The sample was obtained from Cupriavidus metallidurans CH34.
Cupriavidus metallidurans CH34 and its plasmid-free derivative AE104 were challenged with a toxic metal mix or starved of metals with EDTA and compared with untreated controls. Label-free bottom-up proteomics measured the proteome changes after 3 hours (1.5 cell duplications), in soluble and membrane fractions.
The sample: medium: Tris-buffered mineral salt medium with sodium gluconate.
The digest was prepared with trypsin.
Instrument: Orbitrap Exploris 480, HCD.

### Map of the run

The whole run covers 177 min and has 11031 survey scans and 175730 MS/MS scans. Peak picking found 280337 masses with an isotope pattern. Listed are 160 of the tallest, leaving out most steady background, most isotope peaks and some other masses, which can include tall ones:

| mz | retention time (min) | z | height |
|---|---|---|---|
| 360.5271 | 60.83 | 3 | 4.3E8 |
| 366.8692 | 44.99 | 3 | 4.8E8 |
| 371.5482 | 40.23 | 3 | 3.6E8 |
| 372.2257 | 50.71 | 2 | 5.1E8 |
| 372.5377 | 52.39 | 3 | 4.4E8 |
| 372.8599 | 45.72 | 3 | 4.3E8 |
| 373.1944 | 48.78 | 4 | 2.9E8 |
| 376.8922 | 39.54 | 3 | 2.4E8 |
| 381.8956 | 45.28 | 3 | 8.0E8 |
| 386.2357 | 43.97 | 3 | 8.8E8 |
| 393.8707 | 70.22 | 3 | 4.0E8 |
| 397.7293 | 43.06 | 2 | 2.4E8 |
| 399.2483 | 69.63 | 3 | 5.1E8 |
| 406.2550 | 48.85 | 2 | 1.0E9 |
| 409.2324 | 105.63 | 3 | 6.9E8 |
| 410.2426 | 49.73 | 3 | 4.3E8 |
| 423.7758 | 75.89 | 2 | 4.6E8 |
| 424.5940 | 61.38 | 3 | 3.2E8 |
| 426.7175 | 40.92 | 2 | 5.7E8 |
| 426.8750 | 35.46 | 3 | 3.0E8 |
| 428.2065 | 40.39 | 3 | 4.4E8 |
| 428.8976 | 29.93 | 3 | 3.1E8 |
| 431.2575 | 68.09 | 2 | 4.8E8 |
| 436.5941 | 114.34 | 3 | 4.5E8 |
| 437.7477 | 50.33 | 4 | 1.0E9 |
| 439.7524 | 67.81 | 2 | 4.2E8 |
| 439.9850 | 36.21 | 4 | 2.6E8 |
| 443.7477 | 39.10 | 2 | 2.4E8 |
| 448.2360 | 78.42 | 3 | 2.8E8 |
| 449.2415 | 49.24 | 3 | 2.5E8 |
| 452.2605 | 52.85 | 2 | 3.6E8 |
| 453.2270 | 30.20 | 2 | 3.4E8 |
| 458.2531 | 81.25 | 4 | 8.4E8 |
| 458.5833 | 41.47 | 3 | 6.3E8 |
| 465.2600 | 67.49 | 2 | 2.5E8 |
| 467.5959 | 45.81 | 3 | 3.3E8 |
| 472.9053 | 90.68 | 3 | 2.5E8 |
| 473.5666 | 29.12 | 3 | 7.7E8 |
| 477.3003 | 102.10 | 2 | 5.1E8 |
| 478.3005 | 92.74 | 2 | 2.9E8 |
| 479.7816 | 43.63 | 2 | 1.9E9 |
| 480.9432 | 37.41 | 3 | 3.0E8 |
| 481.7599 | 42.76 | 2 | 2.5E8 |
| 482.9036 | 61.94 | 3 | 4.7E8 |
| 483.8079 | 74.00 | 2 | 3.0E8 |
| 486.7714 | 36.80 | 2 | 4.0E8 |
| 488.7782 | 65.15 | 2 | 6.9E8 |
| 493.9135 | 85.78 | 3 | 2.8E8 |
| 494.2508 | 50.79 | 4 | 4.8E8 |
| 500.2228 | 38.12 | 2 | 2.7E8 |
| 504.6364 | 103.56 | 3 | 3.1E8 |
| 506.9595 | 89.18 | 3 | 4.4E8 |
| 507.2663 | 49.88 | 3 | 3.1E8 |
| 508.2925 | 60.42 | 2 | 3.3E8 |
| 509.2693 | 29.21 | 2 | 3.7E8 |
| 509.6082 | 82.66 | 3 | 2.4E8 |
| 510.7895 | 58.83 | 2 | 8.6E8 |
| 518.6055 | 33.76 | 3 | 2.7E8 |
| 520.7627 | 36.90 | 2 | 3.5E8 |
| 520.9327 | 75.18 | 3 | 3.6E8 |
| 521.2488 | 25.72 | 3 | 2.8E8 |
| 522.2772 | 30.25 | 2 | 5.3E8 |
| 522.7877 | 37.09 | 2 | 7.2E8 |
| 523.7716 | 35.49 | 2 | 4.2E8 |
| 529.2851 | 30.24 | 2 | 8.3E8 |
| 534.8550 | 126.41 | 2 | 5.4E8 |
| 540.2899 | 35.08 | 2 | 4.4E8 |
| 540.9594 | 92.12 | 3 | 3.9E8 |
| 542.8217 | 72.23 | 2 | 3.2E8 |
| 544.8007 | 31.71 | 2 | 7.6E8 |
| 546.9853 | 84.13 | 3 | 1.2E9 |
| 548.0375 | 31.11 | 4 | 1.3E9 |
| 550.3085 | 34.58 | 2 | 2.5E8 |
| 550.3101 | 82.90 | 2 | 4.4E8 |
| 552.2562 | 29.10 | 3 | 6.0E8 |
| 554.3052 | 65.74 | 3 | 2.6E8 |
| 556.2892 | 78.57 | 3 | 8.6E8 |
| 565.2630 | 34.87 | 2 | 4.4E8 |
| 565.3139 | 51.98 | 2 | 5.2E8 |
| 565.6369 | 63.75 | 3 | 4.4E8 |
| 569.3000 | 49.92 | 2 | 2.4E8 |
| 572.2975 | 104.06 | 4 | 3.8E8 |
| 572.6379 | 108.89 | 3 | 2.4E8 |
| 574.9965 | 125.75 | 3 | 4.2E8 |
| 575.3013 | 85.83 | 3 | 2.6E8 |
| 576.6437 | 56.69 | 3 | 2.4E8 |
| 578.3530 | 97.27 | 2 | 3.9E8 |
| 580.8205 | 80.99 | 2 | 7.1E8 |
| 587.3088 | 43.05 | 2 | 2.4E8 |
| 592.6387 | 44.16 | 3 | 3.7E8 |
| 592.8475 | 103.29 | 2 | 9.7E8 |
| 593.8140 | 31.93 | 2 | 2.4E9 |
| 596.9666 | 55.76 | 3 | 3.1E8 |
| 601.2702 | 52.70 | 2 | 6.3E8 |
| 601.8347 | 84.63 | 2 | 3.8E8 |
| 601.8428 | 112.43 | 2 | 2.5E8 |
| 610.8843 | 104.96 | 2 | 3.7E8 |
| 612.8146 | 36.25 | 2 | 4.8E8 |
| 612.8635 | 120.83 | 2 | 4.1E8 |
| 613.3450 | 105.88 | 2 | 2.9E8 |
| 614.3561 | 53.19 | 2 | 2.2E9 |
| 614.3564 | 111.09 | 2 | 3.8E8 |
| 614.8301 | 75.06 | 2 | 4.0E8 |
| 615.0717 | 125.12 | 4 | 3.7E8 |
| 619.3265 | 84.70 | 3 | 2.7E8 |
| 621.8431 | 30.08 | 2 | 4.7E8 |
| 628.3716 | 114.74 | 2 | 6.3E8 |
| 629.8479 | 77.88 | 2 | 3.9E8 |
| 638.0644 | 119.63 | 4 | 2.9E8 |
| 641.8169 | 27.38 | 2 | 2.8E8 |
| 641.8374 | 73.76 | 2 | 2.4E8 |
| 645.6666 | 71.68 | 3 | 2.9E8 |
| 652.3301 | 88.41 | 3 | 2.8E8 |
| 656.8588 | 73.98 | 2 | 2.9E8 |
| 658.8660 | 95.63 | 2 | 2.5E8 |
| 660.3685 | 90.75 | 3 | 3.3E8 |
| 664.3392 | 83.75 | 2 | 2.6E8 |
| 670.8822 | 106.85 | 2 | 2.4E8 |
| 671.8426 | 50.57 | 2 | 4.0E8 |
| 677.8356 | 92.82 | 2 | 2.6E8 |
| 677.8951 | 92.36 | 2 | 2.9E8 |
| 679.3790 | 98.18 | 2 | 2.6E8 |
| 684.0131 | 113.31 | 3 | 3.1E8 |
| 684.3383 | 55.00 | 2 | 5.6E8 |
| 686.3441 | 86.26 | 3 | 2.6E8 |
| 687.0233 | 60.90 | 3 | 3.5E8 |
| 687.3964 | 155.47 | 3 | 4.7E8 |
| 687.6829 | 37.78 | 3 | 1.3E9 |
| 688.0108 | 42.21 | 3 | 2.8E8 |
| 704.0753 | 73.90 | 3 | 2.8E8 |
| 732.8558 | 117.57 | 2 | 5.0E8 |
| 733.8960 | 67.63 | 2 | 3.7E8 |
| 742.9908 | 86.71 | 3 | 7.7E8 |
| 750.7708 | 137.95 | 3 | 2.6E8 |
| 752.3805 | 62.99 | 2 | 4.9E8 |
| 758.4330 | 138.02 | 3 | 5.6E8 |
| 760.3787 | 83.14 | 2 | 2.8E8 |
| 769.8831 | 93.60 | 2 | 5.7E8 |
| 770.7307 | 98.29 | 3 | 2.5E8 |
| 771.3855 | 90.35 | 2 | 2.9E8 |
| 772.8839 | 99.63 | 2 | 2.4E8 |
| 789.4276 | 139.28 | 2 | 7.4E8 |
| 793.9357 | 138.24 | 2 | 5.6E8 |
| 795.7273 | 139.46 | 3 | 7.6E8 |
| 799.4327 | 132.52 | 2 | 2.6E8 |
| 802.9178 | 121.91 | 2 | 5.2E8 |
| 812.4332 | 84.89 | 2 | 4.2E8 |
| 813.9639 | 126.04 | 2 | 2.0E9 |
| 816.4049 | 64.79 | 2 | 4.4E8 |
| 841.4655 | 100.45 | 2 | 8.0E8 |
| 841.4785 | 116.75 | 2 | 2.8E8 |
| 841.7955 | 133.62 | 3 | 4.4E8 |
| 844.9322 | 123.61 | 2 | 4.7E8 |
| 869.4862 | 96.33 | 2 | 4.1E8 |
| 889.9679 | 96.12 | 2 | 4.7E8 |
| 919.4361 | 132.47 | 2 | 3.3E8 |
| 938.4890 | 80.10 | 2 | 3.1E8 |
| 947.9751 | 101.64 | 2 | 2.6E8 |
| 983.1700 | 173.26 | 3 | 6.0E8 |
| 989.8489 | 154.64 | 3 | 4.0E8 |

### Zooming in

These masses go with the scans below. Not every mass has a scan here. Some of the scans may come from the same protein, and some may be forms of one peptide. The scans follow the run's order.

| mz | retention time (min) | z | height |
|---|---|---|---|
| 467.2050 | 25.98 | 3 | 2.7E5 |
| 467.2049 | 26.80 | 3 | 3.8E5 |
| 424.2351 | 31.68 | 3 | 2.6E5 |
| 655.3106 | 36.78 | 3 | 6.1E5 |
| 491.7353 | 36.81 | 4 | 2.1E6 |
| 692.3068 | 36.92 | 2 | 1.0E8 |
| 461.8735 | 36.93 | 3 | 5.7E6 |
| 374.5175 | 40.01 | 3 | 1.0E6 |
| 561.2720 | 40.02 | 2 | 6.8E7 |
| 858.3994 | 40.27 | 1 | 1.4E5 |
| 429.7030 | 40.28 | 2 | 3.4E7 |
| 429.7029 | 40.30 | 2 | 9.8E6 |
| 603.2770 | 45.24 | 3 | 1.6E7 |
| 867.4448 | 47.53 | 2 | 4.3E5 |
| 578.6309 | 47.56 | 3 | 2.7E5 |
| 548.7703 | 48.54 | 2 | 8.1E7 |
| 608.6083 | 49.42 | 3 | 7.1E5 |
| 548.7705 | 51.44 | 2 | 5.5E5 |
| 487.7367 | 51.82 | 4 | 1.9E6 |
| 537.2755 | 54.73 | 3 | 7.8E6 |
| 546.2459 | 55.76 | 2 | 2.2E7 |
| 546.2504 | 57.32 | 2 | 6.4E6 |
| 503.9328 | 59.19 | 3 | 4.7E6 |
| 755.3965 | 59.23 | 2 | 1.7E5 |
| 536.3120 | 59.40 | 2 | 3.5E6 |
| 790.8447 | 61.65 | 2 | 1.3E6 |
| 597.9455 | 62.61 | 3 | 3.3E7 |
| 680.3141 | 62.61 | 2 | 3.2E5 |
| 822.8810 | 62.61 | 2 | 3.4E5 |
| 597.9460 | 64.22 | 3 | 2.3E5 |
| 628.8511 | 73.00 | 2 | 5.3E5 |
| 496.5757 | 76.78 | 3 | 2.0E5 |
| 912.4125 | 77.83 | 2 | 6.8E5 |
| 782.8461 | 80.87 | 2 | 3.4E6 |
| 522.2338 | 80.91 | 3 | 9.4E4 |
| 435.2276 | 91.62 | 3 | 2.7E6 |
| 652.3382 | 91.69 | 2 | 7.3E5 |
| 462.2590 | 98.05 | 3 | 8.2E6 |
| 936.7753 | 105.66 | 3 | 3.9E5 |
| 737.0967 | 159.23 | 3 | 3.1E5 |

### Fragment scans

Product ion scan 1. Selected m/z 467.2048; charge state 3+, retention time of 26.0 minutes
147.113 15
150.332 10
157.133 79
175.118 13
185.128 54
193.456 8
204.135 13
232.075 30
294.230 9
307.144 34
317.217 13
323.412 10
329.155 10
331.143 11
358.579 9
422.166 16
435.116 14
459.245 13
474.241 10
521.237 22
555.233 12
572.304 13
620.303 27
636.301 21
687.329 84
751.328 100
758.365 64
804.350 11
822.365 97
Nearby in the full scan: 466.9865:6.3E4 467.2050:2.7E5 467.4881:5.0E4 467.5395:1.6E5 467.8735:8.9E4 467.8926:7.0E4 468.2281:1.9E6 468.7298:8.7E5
Assigned peaks: y1 147.113; y2 307.144; y3 422.166; y4 521.237; y5 620.303; b2 232.075; b3 331.143
Assignment: AC(cam)VQSSM(ox)VVDC(cam)K
Assignment confidence: high
From: Endoribonuclease L-PSP (Rmet_4773, Q1LDZ1)

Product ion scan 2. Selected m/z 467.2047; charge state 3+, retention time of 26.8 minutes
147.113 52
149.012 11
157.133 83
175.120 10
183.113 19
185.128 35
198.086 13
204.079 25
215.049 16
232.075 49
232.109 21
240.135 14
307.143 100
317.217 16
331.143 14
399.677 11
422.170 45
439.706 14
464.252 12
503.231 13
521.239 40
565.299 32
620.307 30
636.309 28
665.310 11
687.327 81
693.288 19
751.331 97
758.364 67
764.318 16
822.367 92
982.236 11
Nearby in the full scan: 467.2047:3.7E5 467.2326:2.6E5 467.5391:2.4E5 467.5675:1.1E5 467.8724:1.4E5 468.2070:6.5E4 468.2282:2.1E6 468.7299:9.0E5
The same precursor as scan 1. The peaks in common include scan 1's b2, b3, y1, y2, y3, y4 and y5.
Assigned peaks: y1 147.113; y2 307.143; y3 422.170; y4 521.239; y5 620.307; b2 232.075; b3 331.143; y4-H2O 503.231; a2 204.079
Assignment: AC(cam)VQSSM(ox)VVDC(cam)K
Assignment confidence: high
From: Endoribonuclease L-PSP (Rmet_4773, Q1LDZ1)

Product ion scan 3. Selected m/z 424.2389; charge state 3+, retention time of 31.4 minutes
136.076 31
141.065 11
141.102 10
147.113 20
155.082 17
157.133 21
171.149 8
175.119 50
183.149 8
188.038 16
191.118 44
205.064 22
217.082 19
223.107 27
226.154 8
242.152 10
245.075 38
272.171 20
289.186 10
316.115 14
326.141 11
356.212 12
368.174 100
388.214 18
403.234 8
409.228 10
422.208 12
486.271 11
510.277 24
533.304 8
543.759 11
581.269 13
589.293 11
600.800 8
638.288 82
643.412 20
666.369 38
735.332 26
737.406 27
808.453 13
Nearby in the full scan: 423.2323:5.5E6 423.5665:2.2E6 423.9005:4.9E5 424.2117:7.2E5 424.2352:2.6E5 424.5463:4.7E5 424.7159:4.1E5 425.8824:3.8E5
Assigned peaks: nothing assigned
Assignment: none found

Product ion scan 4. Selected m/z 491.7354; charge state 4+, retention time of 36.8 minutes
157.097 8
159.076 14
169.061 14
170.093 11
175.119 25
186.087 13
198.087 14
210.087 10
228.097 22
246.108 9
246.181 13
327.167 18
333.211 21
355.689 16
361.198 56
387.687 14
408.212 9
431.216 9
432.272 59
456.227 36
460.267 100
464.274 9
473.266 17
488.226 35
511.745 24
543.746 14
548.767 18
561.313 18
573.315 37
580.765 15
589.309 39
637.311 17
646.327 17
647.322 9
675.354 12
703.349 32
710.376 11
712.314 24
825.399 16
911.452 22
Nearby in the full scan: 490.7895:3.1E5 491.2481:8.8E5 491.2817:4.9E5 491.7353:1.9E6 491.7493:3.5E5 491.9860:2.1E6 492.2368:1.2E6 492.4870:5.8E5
Assigned peaks: y1 175.119; y5 637.311; y6++ 387.687; y9++ 488.226; y11++ 580.765; b3 361.198; b4 460.267; b5 589.309; b6 646.327; b7 703.349; b9++ 431.216; y5-CH4SO 573.315; y6-CH4SO 710.376; y6-CH4SO++ 355.689; y9-CH4SO 911.452; y9-CH4SO++ 456.227; y11-CH4SO++ 548.767; b12-NH3++ 543.746; a4 432.272; a5 561.313; a7 675.354; int. GV 157.097; int. GT 159.076; int. GQ 186.087
Assignment: RFGVEGGTGQGGSHM(ox)PFAR
Assignment confidence: high
From: Endoribonuclease L-PSP (Rmet_4773, Q1LDZ1)

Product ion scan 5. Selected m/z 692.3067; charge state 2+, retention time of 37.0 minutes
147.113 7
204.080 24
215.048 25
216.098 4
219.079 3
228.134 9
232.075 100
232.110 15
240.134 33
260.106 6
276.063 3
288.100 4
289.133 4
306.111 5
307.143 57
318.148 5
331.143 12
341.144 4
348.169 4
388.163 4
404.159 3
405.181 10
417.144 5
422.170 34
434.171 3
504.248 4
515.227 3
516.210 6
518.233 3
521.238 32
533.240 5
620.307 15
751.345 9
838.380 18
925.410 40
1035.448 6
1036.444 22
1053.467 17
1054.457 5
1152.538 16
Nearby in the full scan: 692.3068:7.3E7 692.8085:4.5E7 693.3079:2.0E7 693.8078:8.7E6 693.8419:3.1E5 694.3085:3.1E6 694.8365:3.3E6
Against scan 2, the neutral mass is about 15.99 Da lighter. The peaks in common include that scan's b2, b3, y1, y2, y3, y4 and y5.
Assigned peaks: y1 147.113; y2 307.143; y3 422.170; y4 521.238; y5 620.307; y6 751.345; y7 838.380; y8 925.410; y9 1053.467; y10 1152.538; b2 232.075; b3 331.143; y2-H2O 289.133; y3-H2O 404.159; y9-NH3 1036.444; y9-H2O++ 518.233; a2 204.080; int. QS 216.098; int. SM 219.079; int. VQ 228.134; int. C(cam)V-CO 232.110; int. C(cam)V 260.106; int. DC(cam) 276.063; int. SSM-H2O 288.100; int. SSM 306.111; int. SMV 318.148; int. C(cam)VQ 388.163; int. SSMV 405.181; int. QSSM 434.171
Assignment: AC(cam)VQSSMVVDC(cam)K
Assignment confidence: high
From: Endoribonuclease L-PSP (Rmet_4773, Q1LDZ1)

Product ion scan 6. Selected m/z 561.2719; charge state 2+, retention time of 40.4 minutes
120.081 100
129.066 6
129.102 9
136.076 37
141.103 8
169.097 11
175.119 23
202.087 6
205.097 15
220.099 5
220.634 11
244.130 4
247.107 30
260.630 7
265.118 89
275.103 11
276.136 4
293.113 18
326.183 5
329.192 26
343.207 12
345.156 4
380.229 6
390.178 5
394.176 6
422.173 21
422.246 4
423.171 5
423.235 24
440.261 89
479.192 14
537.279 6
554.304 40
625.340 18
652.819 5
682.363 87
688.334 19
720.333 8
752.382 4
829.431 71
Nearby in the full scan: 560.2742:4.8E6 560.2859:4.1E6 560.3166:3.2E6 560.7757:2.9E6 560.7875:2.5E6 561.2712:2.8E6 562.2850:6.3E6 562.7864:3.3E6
Assigned peaks: y1 175.119; y3 343.207; y4 440.261; y5 554.304; y6 625.340; y7 682.363; y8 829.431; b2 293.113; y3-NH3 326.183; y4-NH3 423.235; y5-NH3 537.279; b2-H2O 275.103; b3-H2O 422.173; b4-H2O 479.192; a2 265.118; int. GA 129.066; int. PA-CO 141.103; int. PA 169.097; int. FG 205.097; int. FGA 276.136; int. FGAN 390.178; imm(F) 120.081; imm(Y) 136.076
Assignment: EYFGANPPAR
Assignment confidence: high
From: Endoribonuclease L-PSP (Rmet_4773, Q1LDZ1)

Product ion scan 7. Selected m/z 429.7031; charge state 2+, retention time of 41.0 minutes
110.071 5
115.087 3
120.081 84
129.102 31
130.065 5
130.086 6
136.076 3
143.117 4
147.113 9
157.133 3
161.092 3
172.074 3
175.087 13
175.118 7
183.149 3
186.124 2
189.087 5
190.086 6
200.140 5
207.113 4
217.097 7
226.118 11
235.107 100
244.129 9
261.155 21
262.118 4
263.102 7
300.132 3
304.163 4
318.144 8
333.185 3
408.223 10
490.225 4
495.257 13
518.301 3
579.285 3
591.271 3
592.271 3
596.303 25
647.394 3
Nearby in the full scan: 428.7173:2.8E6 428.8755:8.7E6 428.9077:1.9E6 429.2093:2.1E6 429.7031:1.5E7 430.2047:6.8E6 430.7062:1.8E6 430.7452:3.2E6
Assigned peaks: y1 147.113; y2 261.155; y3 408.223; y4 495.257; y5 596.303; b2 263.102; y1-H2O 129.102; y1-NH3 130.086; y2-NH3 244.129; a2 235.107; int. TS-CO 161.092; int. TS 189.087; int. FN 262.118; imm(F) 120.081
Assignment: DFTSFNK
Assignment confidence: high
From: Endoribonuclease L-PSP (Rmet_4773, Q1LDZ1)

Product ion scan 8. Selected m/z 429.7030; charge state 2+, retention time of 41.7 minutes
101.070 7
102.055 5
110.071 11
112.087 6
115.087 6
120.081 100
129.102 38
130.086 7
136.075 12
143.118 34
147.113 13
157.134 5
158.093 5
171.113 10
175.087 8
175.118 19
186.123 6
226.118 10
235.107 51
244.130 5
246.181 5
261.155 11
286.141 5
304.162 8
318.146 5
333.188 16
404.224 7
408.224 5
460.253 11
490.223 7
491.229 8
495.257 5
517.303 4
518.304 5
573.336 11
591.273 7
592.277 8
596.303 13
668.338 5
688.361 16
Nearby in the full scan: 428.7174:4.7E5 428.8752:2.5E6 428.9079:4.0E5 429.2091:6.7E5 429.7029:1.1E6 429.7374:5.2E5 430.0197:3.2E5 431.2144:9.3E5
The same precursor as scan 7. Shared peaks include scan 7's y1, y2, y3, y4 and y5.
Assigned peaks: y1 147.113; y2 261.155; y3 408.224; y4 495.257; y5 596.303; y1-H2O 129.102; y1-NH3 130.086; y2-NH3 244.130; a2 235.107; imm(F) 120.081
Assignment: DFTSFNK
Assignment confidence: high
From: Endoribonuclease L-PSP (Rmet_4773, Q1LDZ1)
Apparently also in the isolation window: GLDLSPTR [z=2] - b2 171.113; y1 175.118; b3 286.141; y4 460.253; y5 573.336; y6 688.361

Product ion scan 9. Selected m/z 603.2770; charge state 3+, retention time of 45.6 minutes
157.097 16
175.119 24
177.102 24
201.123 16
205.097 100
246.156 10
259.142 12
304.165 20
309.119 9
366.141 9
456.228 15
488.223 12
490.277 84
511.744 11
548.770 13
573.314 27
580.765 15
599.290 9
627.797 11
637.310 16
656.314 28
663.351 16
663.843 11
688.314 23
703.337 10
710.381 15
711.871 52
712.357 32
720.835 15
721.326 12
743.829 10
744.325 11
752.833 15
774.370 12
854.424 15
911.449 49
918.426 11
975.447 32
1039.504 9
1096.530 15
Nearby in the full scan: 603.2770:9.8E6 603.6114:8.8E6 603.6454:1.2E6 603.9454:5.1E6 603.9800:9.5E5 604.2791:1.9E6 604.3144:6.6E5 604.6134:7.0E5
Compared with scan 4, the neutral mass is about 156.10 Da lighter. Shared peaks include scan 4's y1, y5, y9++ and y11++. Shifted by that mass: that scan's b3 to 205.097 (b2 here), b4 to 304.165 (b3 here).
Assigned peaks: y1 175.119; y2 246.156; y4 490.277; y5 637.310; y6 774.370; y8 918.426; y9 975.447; y9++ 488.223; y11++ 580.765; y14++ 688.314; y15++ 752.833; b2 205.097; b3 304.165; y5-CH4SO 573.314; y8-CH4SO 854.424; y9-CH4SO 911.449; y9-CH4SO++ 456.228; y10-CH4SO 1039.504; y11-CH4SO 1096.530; y11-CH4SO++ 548.770; y14-CH4SO++ 656.314; y15-CH4SO++ 720.835; y15-H2O++ 743.829; y15-NH3++ 744.325; a2 177.102; int. GV 157.097
Assignment: FGVEGGTGQGGSHM(ox)PFAR
Assignment confidence: high
From: Endoribonuclease L-PSP (Rmet_4773, Q1LDZ1)

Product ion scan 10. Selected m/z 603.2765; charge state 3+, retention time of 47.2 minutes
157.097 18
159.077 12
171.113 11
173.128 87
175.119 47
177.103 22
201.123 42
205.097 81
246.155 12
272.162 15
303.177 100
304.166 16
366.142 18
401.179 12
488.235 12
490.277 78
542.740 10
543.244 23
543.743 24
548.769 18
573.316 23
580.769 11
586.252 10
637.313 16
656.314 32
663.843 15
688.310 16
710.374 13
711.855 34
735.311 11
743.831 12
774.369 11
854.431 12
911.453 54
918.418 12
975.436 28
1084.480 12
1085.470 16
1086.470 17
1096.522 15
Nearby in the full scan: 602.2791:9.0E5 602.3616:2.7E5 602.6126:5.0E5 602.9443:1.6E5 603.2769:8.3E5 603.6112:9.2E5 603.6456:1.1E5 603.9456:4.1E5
Same precursor as scan 9, but 2 min later. Recurring here: that scan's y4, y5, y6, y8, y9, y9++, y11++ and y14++.
Assigned peaks: y1 175.119; y2 246.155; y4 490.277; y5 637.313; y6 774.369; y8 918.418; y9 975.436; y9++ 488.235; y11++ 580.769; y14++ 688.310; b2 205.097; b3 304.166; b13++ 586.252; y5-CH4SO 573.316; y6-CH4SO 710.374; y10-NH3 1086.470; y10-H2O++ 543.244; y10-NH3++ 543.743; y11-CH4SO 1096.522; y11-CH4SO++ 548.769; y14-CH4SO++ 656.314; y15-H2O++ 743.831; a2 177.103; int. GV 157.097; int. GT 159.077
Assignment: FGVEGGTGQGGSHM(ox)PFAR
Assignment confidence: high
From: Endoribonuclease L-PSP (Rmet_4773, Q1LDZ1)

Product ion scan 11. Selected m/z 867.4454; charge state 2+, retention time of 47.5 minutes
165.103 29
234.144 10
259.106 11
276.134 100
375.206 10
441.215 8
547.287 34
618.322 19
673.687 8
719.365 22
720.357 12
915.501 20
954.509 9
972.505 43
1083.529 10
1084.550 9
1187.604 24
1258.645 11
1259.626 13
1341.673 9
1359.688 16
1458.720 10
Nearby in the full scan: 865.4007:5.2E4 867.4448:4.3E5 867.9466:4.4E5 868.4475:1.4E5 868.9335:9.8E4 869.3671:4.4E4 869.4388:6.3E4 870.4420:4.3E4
Assigned peaks: y2 234.144; y6 618.322; y7 719.365; y9 915.501; y10 972.505; y13 1258.645; y14 1359.688; b2 276.134; b3 375.206; b5 547.287; b12 1187.604; y10-H2O 954.509; y11-NH3 1083.529; y14-H2O 1341.673; b2-NH3 259.106
Assignment: FQVTASQGPVTAGQQSK
Assignment confidence: high
From: Uncharacterized protein (Rmet_5909, Q1LAQ8)

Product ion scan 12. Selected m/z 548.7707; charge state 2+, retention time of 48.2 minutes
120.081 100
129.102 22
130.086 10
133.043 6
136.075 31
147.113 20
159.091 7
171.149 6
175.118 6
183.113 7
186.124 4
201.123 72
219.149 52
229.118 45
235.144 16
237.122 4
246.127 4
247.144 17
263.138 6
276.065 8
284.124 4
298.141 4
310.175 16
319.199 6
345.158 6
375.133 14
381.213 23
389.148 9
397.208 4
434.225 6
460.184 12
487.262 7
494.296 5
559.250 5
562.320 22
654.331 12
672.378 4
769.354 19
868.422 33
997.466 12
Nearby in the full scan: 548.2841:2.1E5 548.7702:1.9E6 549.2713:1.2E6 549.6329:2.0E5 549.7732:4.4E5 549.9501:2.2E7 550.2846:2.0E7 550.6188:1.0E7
Assigned peaks: y1 147.113; y2 310.175; y3 381.213; y4 494.296; y5 654.331; y6 769.354; y7 868.422; y8 997.466; b2 229.118; y1-H2O 129.102; y1-NH3 130.086; a2 201.123; int. DC(cam) 276.065; int. C(cam)IA 345.158; int. VDC(cam) 375.133; int. DC(cam)I 389.148; int. DC(cam)IA 460.184; imm(C(cam)) 133.043; imm(Y) 136.075
Assignment: VEVDC(cam)IAYK
Assignment confidence: high
From: Endoribonuclease L-PSP (Rmet_4773, Q1LDZ1)

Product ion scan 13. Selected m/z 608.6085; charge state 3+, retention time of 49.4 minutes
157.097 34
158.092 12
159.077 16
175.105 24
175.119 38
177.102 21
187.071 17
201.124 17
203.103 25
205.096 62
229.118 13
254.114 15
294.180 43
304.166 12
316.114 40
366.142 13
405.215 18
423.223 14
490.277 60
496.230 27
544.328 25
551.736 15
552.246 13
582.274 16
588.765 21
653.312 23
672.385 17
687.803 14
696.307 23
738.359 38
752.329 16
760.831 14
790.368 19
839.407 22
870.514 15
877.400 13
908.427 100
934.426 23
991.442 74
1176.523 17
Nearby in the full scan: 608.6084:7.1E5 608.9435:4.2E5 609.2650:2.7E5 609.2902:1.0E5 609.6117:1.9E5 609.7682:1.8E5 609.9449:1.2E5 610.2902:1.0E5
Relative to scan 9, the neutral mass is about 15.99 Da heavier. Shared peaks include that scan's b2, b3, y1 and y4. Moved by the same mass, divided by the ion's charge: scan 9's y5 to 653.312, y6 to 790.368, y8 to 934.426, y9 to 991.442, y9++ to 496.230.
Assigned peaks: y1 175.119; y4 490.277; y5 653.312; y6 790.368; y7 877.400; y8 934.426; y9 991.442; y9++ 496.230; y11 1176.523; y11++ 588.765; y14++ 696.307; y15++ 760.831; b2 205.096; b3 304.166; y1-NH3 158.092; y10-NH3++ 551.736; y14-NH3++ 687.803; a2 177.102; int. GV 157.097; int. GT 159.077; int. EG 187.071; int. VE-CO 201.124; int. VE 229.118
Assignment: FGVEGGTGQGGSHM(diox)PFAR
Assignment confidence: fairly high
From: Endoribonuclease L-PSP (Rmet_4773, Q1LDZ1)

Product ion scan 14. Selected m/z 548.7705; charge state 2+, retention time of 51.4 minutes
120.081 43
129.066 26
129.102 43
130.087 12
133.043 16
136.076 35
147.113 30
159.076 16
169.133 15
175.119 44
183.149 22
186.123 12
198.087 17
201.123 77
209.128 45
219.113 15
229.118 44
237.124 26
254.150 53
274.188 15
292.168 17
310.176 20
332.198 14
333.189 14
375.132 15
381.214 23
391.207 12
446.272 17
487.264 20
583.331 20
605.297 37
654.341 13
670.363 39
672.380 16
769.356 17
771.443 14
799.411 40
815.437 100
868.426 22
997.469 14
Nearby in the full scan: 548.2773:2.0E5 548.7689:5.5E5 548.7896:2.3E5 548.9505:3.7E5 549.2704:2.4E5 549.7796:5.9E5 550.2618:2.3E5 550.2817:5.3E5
Same precursor as scan 12, but 3 min later. Shared peaks include scan 12's b2, y1, y2, y3, y6, y7 and y8.
Assigned peaks: y1 147.113; y2 310.176; y3 381.214; y6 769.356; y7 868.426; y8 997.469; b2 229.118; y1-H2O 129.102; y1-NH3 130.087; y2-H2O 292.168; a2 201.123; int. VDC(cam) 375.132; imm(C(cam)) 133.043; imm(Y) 136.076
Assignment: VEVDC(cam)IAYK
Assignment confidence: high
From: Endoribonuclease L-PSP (Rmet_4773, Q1LDZ1)

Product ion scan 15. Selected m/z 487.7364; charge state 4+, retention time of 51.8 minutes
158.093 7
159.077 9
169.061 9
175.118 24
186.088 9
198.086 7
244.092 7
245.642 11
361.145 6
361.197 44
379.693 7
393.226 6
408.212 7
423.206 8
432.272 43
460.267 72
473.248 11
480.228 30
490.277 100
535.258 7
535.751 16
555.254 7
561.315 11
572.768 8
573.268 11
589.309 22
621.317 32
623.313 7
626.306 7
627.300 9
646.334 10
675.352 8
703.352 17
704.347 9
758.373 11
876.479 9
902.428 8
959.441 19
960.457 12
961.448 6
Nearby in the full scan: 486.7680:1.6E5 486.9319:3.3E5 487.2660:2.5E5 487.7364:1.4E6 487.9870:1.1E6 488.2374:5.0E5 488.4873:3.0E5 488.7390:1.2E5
Relative to scan 4, this peptide measures about 16.00 Da lighter. Shared peaks include scan 4's b3, b4, b5, b6, b7 and y1. Moved by the same mass, divided by the ion's charge: that scan's y5 to 621.317, y6++ to 379.693, y9++ to 480.228, y11++ to 572.768.
Assigned peaks: y1 175.118; y3 393.226; y4 490.277; y4++ 245.642; y5 621.317; y6 758.373; y6++ 379.693; y7++ 423.206; y8 902.428; y9++ 480.228; y11++ 572.768; b3 361.197; b4 460.267; b5 589.309; b6 646.334; b7 703.352; y1-NH3 158.093; y4-NH3 473.248; y10-H2O++ 535.258; a4 432.272; a5 561.315; a7 675.352; int. GT 159.077; int. GQ 186.088; int. EGG 244.092; y11++ iso1 573.268
Assignment: RFGVEGGTGQGGSHMPFAR
Assignment confidence: high
From: Endoribonuclease L-PSP (Rmet_4773, Q1LDZ1)

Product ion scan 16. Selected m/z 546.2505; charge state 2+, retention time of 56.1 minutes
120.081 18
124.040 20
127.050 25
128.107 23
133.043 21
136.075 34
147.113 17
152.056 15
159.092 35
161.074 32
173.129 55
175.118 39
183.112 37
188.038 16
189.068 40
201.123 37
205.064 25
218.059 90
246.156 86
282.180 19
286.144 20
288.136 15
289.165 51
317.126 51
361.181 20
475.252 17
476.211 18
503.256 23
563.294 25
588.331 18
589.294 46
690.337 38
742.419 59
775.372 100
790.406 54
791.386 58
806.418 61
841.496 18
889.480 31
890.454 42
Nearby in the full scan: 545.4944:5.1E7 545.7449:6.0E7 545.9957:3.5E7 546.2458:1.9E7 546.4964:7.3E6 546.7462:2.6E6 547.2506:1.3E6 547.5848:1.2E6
Assigned peaks: y1 175.118; y2 246.156; y3 361.181; y4 476.211; y5 589.294; y6 775.372; b2 218.059; b3 317.126; y5-H2O++ 286.144; a1 133.043; imm(W) 159.092
Assignment: C(cam)GVWLDDAR
Assignment confidence: high
From: Endoribonuclease L-PSP (Rmet_4773, Q1LDZ1)

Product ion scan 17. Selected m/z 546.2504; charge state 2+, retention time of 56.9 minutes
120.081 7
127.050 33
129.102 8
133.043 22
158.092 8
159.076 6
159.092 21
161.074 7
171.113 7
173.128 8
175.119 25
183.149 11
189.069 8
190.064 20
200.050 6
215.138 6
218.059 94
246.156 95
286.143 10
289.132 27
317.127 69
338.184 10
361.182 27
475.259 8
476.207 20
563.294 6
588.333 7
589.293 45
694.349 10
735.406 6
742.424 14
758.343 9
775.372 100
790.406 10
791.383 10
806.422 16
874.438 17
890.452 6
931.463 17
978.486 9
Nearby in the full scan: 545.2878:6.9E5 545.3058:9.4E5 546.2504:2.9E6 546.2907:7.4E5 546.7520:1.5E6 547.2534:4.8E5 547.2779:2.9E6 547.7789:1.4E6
Same precursor as scan 16. Shared peaks include scan 16's b2, b3, y1, y2, y3, y4, y5 and y6.
Assigned peaks: y1 175.119; y2 246.156; y3 361.182; y4 476.207; y5 589.293; y6 775.372; y7 874.438; y8 931.463; b2 218.059; b3 317.127; y1-NH3 158.092; y5-H2O++ 286.143; y6-NH3 758.343; b2-H2O 200.050; a1 133.043; a2 190.064; a3 289.132; imm(W) 159.092
Assignment: C(cam)GVWLDDAR
Assignment confidence: high
From: Endoribonuclease L-PSP (Rmet_4773, Q1LDZ1)

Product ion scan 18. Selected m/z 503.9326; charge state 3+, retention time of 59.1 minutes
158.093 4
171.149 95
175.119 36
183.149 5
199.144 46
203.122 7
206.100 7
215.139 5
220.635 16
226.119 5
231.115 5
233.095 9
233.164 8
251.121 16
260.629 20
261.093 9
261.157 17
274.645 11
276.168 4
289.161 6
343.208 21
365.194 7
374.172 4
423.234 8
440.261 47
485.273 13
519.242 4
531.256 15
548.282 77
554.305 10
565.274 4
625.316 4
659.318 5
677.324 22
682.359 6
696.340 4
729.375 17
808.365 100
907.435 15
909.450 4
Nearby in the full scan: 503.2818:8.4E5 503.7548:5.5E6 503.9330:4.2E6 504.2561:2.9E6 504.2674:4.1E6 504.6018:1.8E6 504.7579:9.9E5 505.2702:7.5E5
Relative to scan 6, this peptide measures about 388.25 Da heavier. The peaks in common include that scan's y1, y3, y4, y5 and y7.
Assigned peaks: y1 175.119; y3 343.208; y4 440.261; y4++ 220.635; y5 554.305; y7 682.359; y11++ 625.316; b2 261.157; y1-NH3 158.093; y4-NH3 423.234; a2 233.164
Assignment: IFKEYFGANPPAR
Assignment confidence: high
From: Endoribonuclease L-PSP (Rmet_4773, Q1LDZ1)
Apparently also in the isolation window: VVMEPFER [z=2] - b2 199.144; y4 548.282; y5 677.324; y6 808.365; y7 907.435

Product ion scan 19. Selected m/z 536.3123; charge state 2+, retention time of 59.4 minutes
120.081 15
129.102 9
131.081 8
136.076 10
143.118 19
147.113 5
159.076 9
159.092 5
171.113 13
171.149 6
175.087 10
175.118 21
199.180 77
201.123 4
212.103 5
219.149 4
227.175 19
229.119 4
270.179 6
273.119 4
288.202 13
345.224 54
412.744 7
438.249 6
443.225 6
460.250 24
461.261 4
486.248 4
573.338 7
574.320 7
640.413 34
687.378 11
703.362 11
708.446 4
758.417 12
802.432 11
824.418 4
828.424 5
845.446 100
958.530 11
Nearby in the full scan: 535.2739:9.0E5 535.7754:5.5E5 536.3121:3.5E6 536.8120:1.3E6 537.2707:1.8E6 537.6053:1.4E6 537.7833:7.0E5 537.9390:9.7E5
Assigned peaks: nothing assigned
Assignment: no reliable match

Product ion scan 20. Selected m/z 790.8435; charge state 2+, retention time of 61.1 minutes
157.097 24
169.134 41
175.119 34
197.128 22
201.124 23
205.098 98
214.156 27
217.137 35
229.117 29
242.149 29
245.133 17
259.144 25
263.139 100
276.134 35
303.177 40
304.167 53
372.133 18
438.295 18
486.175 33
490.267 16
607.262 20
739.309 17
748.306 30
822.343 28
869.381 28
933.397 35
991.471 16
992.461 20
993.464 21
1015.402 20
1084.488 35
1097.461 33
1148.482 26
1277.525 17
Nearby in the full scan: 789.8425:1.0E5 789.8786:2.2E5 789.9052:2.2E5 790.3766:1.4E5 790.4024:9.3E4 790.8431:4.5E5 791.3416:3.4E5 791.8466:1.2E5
Against scan 10, the neutral mass is about 227.14 Da lighter. Shared peaks include scan 10's b2 and b3. Moved by the same mass: that scan's y4 to 263.139 (y2 here), y9 to 748.306 (y7 here).
Assigned peaks: y2 263.139; y7 748.306; y9 933.397; y12 1148.482; y13 1277.525; b2 205.098; b3 304.167; y12-CH4SO 1084.488; int. SHM(ox) 372.133
Assignment: FGVEGGTGQGGSHM(ox)PF
Assignment confidence: fairly high
From: Endoribonuclease L-PSP (Rmet_4773, Q1LDZ1)

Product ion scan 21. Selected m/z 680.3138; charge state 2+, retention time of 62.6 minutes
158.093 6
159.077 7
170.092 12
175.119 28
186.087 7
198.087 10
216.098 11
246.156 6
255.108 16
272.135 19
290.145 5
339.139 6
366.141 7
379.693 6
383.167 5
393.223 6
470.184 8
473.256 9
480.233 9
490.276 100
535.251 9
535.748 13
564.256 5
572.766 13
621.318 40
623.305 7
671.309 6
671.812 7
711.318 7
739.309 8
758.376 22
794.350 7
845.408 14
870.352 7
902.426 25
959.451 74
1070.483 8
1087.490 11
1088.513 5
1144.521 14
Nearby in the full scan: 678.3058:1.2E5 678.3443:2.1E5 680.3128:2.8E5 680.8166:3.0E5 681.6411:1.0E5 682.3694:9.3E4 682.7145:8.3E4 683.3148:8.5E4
Compared with scan 15, the neutral mass is about 588.30 Da lighter. Shared peaks include that scan's y1, y3, y4, y5, y6, y8, y9++ and y11++.
Assigned peaks: y1 175.119; y2 246.156; y3 393.223; y4 490.276; y5 621.318; y6 758.376; y7 845.408; y8 902.426; y9 959.451; y9++ 480.233; y11 1144.521; y11++ 572.766; b3 216.098; b9 739.309; b10 870.352; y1-NH3 158.093; y4-NH3 473.256; y10-NH3 1070.483; y10-H2O++ 535.251; y10-NH3++ 535.748; y11-NH3++ 564.256; b3-H2O 198.087; b4-H2O 255.108; b5-H2O 383.167; a9 711.318; p-H2O++ 671.309; int. GT 159.077; int. GQ 186.087; int. GGSH 339.139; p-H2O++ iso1 671.812
Assignment: GGTGQGGSHMPFAR
Assignment confidence: high
From: Endoribonuclease L-PSP (Rmet_4773, Q1LDZ1)

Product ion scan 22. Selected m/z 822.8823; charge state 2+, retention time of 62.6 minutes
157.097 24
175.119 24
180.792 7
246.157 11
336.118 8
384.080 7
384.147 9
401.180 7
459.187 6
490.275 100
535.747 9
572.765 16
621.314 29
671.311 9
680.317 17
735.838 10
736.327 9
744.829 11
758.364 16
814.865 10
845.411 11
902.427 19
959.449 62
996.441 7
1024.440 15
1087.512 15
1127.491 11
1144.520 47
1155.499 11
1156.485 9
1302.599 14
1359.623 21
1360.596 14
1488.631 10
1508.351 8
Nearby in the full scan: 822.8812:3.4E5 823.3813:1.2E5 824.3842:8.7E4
Against scan 21, the neutral mass is about 285.14 Da heavier. The two peak together, so the shorter may have broken off the longer in the ion source. Shared peaks include scan 21's y4, y5, y6, y7, y8, y9, y11 and y11++. Shifted by that mass: scan 21's b9 to 1024.440 (b12 here), b10 to 1155.499 (b13 here).
Assigned peaks: y1 175.119; y2 246.157; y4 490.275; y5 621.314; y6 758.364; y7 845.411; y8 902.427; y9 959.449; y10 1087.512; y11 1144.520; y11++ 572.765; y13 1302.599; y14 1359.623; y14++ 680.317; y15++ 744.829; b2 157.097; b12 1024.440; b13 1155.499; b16++ 735.838; y10-NH3++ 535.747; y11-NH3 1127.491; y14-H2O++ 671.311; y15-NH3++ 736.327; a12 996.441
Assignment: GVEGGTGQGGSHMPFAR
Assignment confidence: high
From: Endoribonuclease L-PSP (Rmet_4773, Q1LDZ1)

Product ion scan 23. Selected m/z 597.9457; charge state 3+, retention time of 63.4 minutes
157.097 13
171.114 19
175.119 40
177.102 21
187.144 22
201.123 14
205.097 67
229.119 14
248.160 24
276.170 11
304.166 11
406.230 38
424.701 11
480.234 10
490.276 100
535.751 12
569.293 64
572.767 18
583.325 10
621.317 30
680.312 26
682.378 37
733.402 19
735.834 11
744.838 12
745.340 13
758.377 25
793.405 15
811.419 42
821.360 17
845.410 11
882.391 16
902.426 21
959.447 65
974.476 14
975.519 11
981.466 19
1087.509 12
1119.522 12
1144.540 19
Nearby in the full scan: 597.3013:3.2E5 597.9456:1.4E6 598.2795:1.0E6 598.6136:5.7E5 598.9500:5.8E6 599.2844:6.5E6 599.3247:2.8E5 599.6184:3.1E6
Against scan 10, the neutral mass is about 15.99 Da lighter. The peaks in common include that scan's b2, b3, y1 and y4. Moved by the same mass, divided by the ion's charge: that scan's y5 to 621.317, y6 to 758.377, y8 to 902.426, y9 to 959.447, y9++ to 480.234.
Assigned peaks: y1 175.119; y4 490.276; y5 621.317; y6 758.377; y7 845.410; y8 902.426; y9 959.447; y9++ 480.234; y10 1087.509; y11 1144.540; y11++ 572.767; y14++ 680.312; y15++ 744.838; b2 205.097; b3 304.166; y10-NH3++ 535.751; y15-H2O++ 735.834; a2 177.102; a3 276.170; int. GV 157.097; int. VE-CO 201.123; int. VE 229.119; y15++ iso1 745.340
Assignment: FGVEGGTGQGGSHMPFAR
Assignment confidence: high
From: Endoribonuclease L-PSP (Rmet_4773, Q1LDZ1)

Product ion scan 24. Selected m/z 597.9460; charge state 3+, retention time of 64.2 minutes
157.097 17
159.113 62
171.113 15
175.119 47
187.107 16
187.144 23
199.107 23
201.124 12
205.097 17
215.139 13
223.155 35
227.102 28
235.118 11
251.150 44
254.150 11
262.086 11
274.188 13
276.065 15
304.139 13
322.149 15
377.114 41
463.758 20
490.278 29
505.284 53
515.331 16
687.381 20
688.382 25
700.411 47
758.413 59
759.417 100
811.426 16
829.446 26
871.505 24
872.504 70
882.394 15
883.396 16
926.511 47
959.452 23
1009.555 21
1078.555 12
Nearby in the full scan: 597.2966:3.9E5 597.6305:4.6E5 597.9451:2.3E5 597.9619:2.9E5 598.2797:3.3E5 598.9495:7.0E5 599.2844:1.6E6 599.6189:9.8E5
Same precursor as scan 23. Recurring here: that scan's b2, y1, y4 and y9.
Assigned peaks: y1 175.119; y4 490.278; y9 959.452; b2 205.097
Assignment: FGVEGGTGQGGSHMPFAR
Assignment confidence: low
From: Endoribonuclease L-PSP (Rmet_4773, Q1LDZ1), if the peptide is right

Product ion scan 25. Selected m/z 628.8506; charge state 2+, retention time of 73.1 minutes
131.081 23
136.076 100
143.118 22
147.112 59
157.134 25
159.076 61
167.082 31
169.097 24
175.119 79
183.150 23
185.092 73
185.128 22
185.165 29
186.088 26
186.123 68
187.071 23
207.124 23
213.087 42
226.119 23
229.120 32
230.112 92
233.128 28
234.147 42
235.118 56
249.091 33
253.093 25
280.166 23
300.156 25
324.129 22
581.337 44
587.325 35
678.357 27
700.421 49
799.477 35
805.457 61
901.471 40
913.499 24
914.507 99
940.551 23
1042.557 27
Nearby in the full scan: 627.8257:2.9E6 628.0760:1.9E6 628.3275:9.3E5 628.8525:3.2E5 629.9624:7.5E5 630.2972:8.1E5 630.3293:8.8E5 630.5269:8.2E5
Assigned peaks: y1 175.119; y5 587.325; y7 799.477; y8 914.507; b2 159.076; b3 230.112; a2 131.081; int. ALD 300.156
Assignment: SAALDVIQANVR
Assignment confidence: high
From: 3-oxoacyl-(Acyl-carrier-protein) reductase (3-ketoacyl-acyl carrier protein reductase) (Rmet_5290, Q1LCH7)

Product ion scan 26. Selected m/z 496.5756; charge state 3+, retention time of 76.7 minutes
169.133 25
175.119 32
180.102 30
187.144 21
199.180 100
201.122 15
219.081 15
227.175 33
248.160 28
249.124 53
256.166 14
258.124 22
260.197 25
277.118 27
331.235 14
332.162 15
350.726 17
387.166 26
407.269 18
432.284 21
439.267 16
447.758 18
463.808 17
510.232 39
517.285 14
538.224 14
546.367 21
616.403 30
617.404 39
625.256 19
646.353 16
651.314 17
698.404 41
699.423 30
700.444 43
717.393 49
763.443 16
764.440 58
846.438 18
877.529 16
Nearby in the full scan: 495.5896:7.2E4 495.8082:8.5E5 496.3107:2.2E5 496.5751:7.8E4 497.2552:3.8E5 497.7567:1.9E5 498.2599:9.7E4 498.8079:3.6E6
Assigned peaks: y1 175.119; y4 510.232; y5 625.256; b5 538.224; b6 651.314
Assignment: DGDHLIVLDGYDR
Assignment confidence: medium
From: Uncharacterized protein (Rmet_5909, Q1LAQ8), if the peptide is right
Apparently also in the isolation window: FEAWEALK [z=2] - y2 260.197; b2 277.118; y3 331.235; y5 646.353; y6 717.393; y7 846.438

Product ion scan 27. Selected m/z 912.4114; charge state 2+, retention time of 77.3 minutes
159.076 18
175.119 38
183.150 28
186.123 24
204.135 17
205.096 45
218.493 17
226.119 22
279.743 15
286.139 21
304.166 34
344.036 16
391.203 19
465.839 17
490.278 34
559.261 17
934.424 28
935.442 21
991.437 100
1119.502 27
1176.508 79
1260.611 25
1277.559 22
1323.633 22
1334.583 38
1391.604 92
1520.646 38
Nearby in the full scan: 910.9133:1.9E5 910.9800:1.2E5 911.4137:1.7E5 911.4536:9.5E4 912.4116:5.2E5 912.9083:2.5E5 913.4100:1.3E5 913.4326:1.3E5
Against scan 9, the neutral mass is about 16.00 Da heavier. The peaks in common include that scan's b2, b3, y1 and y4. Shifted by that mass: that scan's y8 to 934.424, y9 to 991.437.
Assigned peaks: y1 175.119; y4 490.278; y8 934.424; y9 991.437; y10 1119.502; y11 1176.508; y12 1277.559; y13 1334.583; y14 1391.604; y15 1520.646; b2 205.096; b3 304.166; int. GT 159.076; int. GVE 286.139
Assignment: FGVEGGTGQGGSH(ox)M(ox)PFAR
Assignment confidence: medium
From: Endoribonuclease L-PSP (Rmet_4773, Q1LDZ1), if the peptide is right

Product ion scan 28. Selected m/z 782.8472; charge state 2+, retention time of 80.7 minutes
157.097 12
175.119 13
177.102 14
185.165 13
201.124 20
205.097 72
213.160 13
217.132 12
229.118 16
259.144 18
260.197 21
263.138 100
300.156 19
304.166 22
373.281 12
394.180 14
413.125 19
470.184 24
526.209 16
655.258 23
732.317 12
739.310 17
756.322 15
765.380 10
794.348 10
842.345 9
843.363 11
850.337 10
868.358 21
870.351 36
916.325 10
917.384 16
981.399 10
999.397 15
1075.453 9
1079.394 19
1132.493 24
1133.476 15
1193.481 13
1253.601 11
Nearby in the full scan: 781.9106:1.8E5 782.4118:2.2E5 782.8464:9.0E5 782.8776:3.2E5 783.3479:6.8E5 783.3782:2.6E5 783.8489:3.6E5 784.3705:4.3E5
Against scan 20, this peptide measures about 15.99 Da lighter. The peaks in common include that scan's b2, b3 and y2. Shifted by that mass: scan 20's y7 to 732.317, y9 to 917.384, y12 to 1132.493.
Assigned peaks: y2 263.138; y3 394.180; y7 732.317; y9 917.384; y11 1075.453; y12 1132.493; b2 205.097; b3 304.166; y8-H2O 842.345; a2 177.102
Assignment: FGVEGGTGQGGSHMPF
Assignment confidence: high
From: Endoribonuclease L-PSP (Rmet_4773, Q1LDZ1)

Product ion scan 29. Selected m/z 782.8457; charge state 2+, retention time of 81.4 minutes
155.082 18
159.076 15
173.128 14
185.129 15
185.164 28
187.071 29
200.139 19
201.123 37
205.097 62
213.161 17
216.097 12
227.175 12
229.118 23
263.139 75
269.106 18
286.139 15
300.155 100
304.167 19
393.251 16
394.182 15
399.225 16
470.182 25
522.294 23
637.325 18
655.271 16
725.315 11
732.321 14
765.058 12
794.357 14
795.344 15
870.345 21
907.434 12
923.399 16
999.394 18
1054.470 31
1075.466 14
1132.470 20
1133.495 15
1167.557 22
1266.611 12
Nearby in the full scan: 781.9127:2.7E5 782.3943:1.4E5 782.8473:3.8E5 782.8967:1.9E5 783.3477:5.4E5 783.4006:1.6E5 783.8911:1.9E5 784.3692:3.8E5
Same precursor as scan 28. The peaks in common include scan 28's b2, b3, y2, y3, y7, y11 and y12.
Assigned peaks: y2 263.139; y3 394.182; y7 732.321; y11 1075.466; y12 1132.470; b2 205.097; b3 304.167; int. GGT 216.097; int. GVE 286.139
Assignment: FGVEGGTGQGGSHMPF
Assignment confidence: fairly high
From: Endoribonuclease L-PSP (Rmet_4773, Q1LDZ1)

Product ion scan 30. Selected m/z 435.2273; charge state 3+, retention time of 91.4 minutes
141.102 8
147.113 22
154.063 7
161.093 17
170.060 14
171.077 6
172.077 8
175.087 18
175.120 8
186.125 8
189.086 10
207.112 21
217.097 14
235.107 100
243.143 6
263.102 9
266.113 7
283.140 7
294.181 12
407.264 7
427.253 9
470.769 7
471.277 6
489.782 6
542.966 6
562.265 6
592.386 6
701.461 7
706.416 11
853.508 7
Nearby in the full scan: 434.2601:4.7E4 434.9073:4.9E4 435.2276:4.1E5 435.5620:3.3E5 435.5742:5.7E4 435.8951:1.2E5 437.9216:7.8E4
Against scan 7, this peptide measures about 445.27 Da heavier. The peaks in common include scan 7's b2 and y1. Shifted by that mass: that scan's y2 to 706.416 (y5 here), y3 to 853.508 (y6 here).
Assigned peaks: y1 147.113; y2 294.181; y3 407.264; y4 592.386; y5 706.416; y6 853.508; y6++ 427.253; y7++ 470.769; b2 263.102; a2 235.107; int. TS-CO 161.093; int. TS-H2O 171.077; int. TS 189.086
Assignment: DFTSFNK(cam)IFK
Assignment confidence: fairly high
From: Endoribonuclease L-PSP (Rmet_4773, Q1LDZ1)

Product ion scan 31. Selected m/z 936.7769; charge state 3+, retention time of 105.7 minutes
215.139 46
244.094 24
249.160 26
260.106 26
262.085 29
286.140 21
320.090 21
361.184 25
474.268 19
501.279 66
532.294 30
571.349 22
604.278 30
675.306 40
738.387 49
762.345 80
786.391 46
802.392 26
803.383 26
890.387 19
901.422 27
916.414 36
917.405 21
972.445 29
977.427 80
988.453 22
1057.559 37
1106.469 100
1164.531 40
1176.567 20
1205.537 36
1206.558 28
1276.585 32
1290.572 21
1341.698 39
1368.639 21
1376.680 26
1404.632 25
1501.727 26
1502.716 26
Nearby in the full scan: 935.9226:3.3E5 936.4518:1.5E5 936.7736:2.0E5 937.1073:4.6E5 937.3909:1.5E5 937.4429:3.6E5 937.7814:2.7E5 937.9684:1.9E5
Assigned peaks: y3 361.184; y5 604.278; y6 675.306; y7 762.345; y8 890.387; y9 977.427; y10 1106.469; y11 1205.537; y12 1276.585; y14 1404.632; b2 215.139; b6 571.349; b11 1176.567; int. NE 244.094; int. C(cam)T 262.085; int. IDG 286.140
Assignment: TLVTGVLC(cam)C(cam)TAIDGAAVESQSANEADR
Assignment confidence: high
From: Uncharacterized protein (Rmet_5909, Q1LAQ8)

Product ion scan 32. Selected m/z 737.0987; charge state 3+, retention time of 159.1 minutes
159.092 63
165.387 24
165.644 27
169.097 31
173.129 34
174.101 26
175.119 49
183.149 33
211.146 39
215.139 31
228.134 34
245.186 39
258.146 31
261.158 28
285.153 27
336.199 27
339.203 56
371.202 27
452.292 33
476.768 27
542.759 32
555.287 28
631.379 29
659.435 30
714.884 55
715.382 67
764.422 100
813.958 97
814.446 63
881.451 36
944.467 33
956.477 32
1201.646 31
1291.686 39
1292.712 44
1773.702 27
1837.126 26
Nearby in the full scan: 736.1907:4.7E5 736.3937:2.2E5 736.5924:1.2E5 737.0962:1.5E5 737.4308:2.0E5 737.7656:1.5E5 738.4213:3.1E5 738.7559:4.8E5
Assigned peaks: nothing assigned
Assignment: unidentified

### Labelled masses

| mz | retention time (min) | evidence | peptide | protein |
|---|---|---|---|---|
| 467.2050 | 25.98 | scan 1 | AC(cam)VQSSM(ox)VVDC(cam)K | Endoribonuclease L-PSP (Q1LDZ1) |
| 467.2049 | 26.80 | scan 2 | AC(cam)VQSSM(ox)VVDC(cam)K | Endoribonuclease L-PSP (Q1LDZ1) |
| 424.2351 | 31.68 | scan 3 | unlabelled | - |
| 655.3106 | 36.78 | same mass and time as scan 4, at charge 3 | RFGVEGGTGQGGSHM(ox)PFAR | Endoribonuclease L-PSP (Q1LDZ1) |
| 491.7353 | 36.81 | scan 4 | RFGVEGGTGQGGSHM(ox)PFAR | Endoribonuclease L-PSP (Q1LDZ1) |
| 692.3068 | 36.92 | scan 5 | AC(cam)VQSSMVVDC(cam)K | Endoribonuclease L-PSP (Q1LDZ1) |
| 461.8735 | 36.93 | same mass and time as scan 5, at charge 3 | AC(cam)VQSSMVVDC(cam)K | Endoribonuclease L-PSP (Q1LDZ1) |
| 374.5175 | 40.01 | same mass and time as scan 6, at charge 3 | EYFGANPPAR | Endoribonuclease L-PSP (Q1LDZ1) |
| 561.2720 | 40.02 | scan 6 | EYFGANPPAR | Endoribonuclease L-PSP (Q1LDZ1) |
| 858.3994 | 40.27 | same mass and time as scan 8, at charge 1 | DFTSFNK | Endoribonuclease L-PSP (Q1LDZ1) |
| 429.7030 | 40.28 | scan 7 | DFTSFNK | Endoribonuclease L-PSP (Q1LDZ1) |
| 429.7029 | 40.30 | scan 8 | DFTSFNK | Endoribonuclease L-PSP (Q1LDZ1) |
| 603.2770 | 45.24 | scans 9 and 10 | FGVEGGTGQGGSHM(ox)PFAR | Endoribonuclease L-PSP (Q1LDZ1) |
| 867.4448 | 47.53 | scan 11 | FQVTASQGPVTAGQQSK | Uncharacterized protein (Q1LAQ8) |
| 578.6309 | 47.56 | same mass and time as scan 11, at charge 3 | FQVTASQGPVTAGQQSK | Uncharacterized protein (Q1LAQ8) |
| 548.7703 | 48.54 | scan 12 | VEVDC(cam)IAYK | Endoribonuclease L-PSP (Q1LDZ1) |
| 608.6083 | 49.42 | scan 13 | FGVEGGTGQGGSHM(diox)PFAR | Endoribonuclease L-PSP (Q1LDZ1) |
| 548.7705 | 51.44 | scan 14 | VEVDC(cam)IAYK | Endoribonuclease L-PSP (Q1LDZ1) |
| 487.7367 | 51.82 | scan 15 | RFGVEGGTGQGGSHMPFAR | Endoribonuclease L-PSP (Q1LDZ1) |
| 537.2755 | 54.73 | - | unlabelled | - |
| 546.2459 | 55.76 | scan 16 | C(cam)GVWLDDAR | Endoribonuclease L-PSP (Q1LDZ1) |
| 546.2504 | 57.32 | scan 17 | C(cam)GVWLDDAR | Endoribonuclease L-PSP (Q1LDZ1) |
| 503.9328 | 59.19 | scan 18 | IFKEYFGANPPAR | Endoribonuclease L-PSP (Q1LDZ1) |
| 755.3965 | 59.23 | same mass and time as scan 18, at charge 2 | IFKEYFGANPPAR | Endoribonuclease L-PSP (Q1LDZ1) |
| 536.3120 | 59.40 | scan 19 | unlabelled | - |
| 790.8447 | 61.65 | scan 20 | FGVEGGTGQGGSHM(ox)PF | Endoribonuclease L-PSP (Q1LDZ1) |
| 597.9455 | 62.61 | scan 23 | FGVEGGTGQGGSHMPFAR | Endoribonuclease L-PSP (Q1LDZ1) |
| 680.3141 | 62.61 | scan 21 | GGTGQGGSHMPFAR | Endoribonuclease L-PSP (Q1LDZ1) |
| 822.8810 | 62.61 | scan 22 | GVEGGTGQGGSHMPFAR | Endoribonuclease L-PSP (Q1LDZ1) |
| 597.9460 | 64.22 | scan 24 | FGVEGGTGQGGSHMPFAR (uncertain) | Endoribonuclease L-PSP (Q1LDZ1), if the peptide is right |
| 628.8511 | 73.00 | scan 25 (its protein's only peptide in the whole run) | SAALDVIQANVR | 3-oxoacyl-(Acyl-carrier-protein) reductase (3-ketoacyl-acyl carrier protein reductase) (Q1LCH7) (rests on one peptide) |
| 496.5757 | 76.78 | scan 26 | DGDHLIVLDGYDR (uncertain) | Uncharacterized protein (Q1LAQ8), if the peptide is right |
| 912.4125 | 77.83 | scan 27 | FGVEGGTGQGGSH(ox)M(ox)PFAR (uncertain) | Endoribonuclease L-PSP (Q1LDZ1), if the peptide is right |
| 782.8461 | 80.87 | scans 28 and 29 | FGVEGGTGQGGSHMPF | Endoribonuclease L-PSP (Q1LDZ1) |
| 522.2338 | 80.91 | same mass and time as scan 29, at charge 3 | FGVEGGTGQGGSHMPF | Endoribonuclease L-PSP (Q1LDZ1) |
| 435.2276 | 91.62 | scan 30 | DFTSFNK(cam)IFK | Endoribonuclease L-PSP (Q1LDZ1) |
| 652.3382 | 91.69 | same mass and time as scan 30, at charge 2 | DFTSFNK(cam)IFK | Endoribonuclease L-PSP (Q1LDZ1) |
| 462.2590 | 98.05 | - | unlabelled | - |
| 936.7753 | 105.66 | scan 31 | TLVTGVLC(cam)C(cam)TAIDGAAVESQSANEADR | Uncharacterized protein (Q1LAQ8) |
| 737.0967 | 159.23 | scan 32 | unlabelled | - |

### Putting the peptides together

- Scans 1, 2, 4, 5, 6, 7, 8, 9, 10, 12, 13, 14, 15, 16, 17, 18, 20, 21, 22, 23, 28, 29 and 30: 12 peptides of Endoribonuclease L-PSP (Rmet_4773, Q1LDZ1). These scans cover residues 5-23 and 77-126 of its 130 residues. Scans 24 and 27 may belong here too.
- Scans 11 and 31: 2 peptides of Uncharacterized protein (Rmet_5909, Q1LAQ8). These scans cover residues 4-20 and 146-172 of its 191 residues. Scan 26 may belong here too.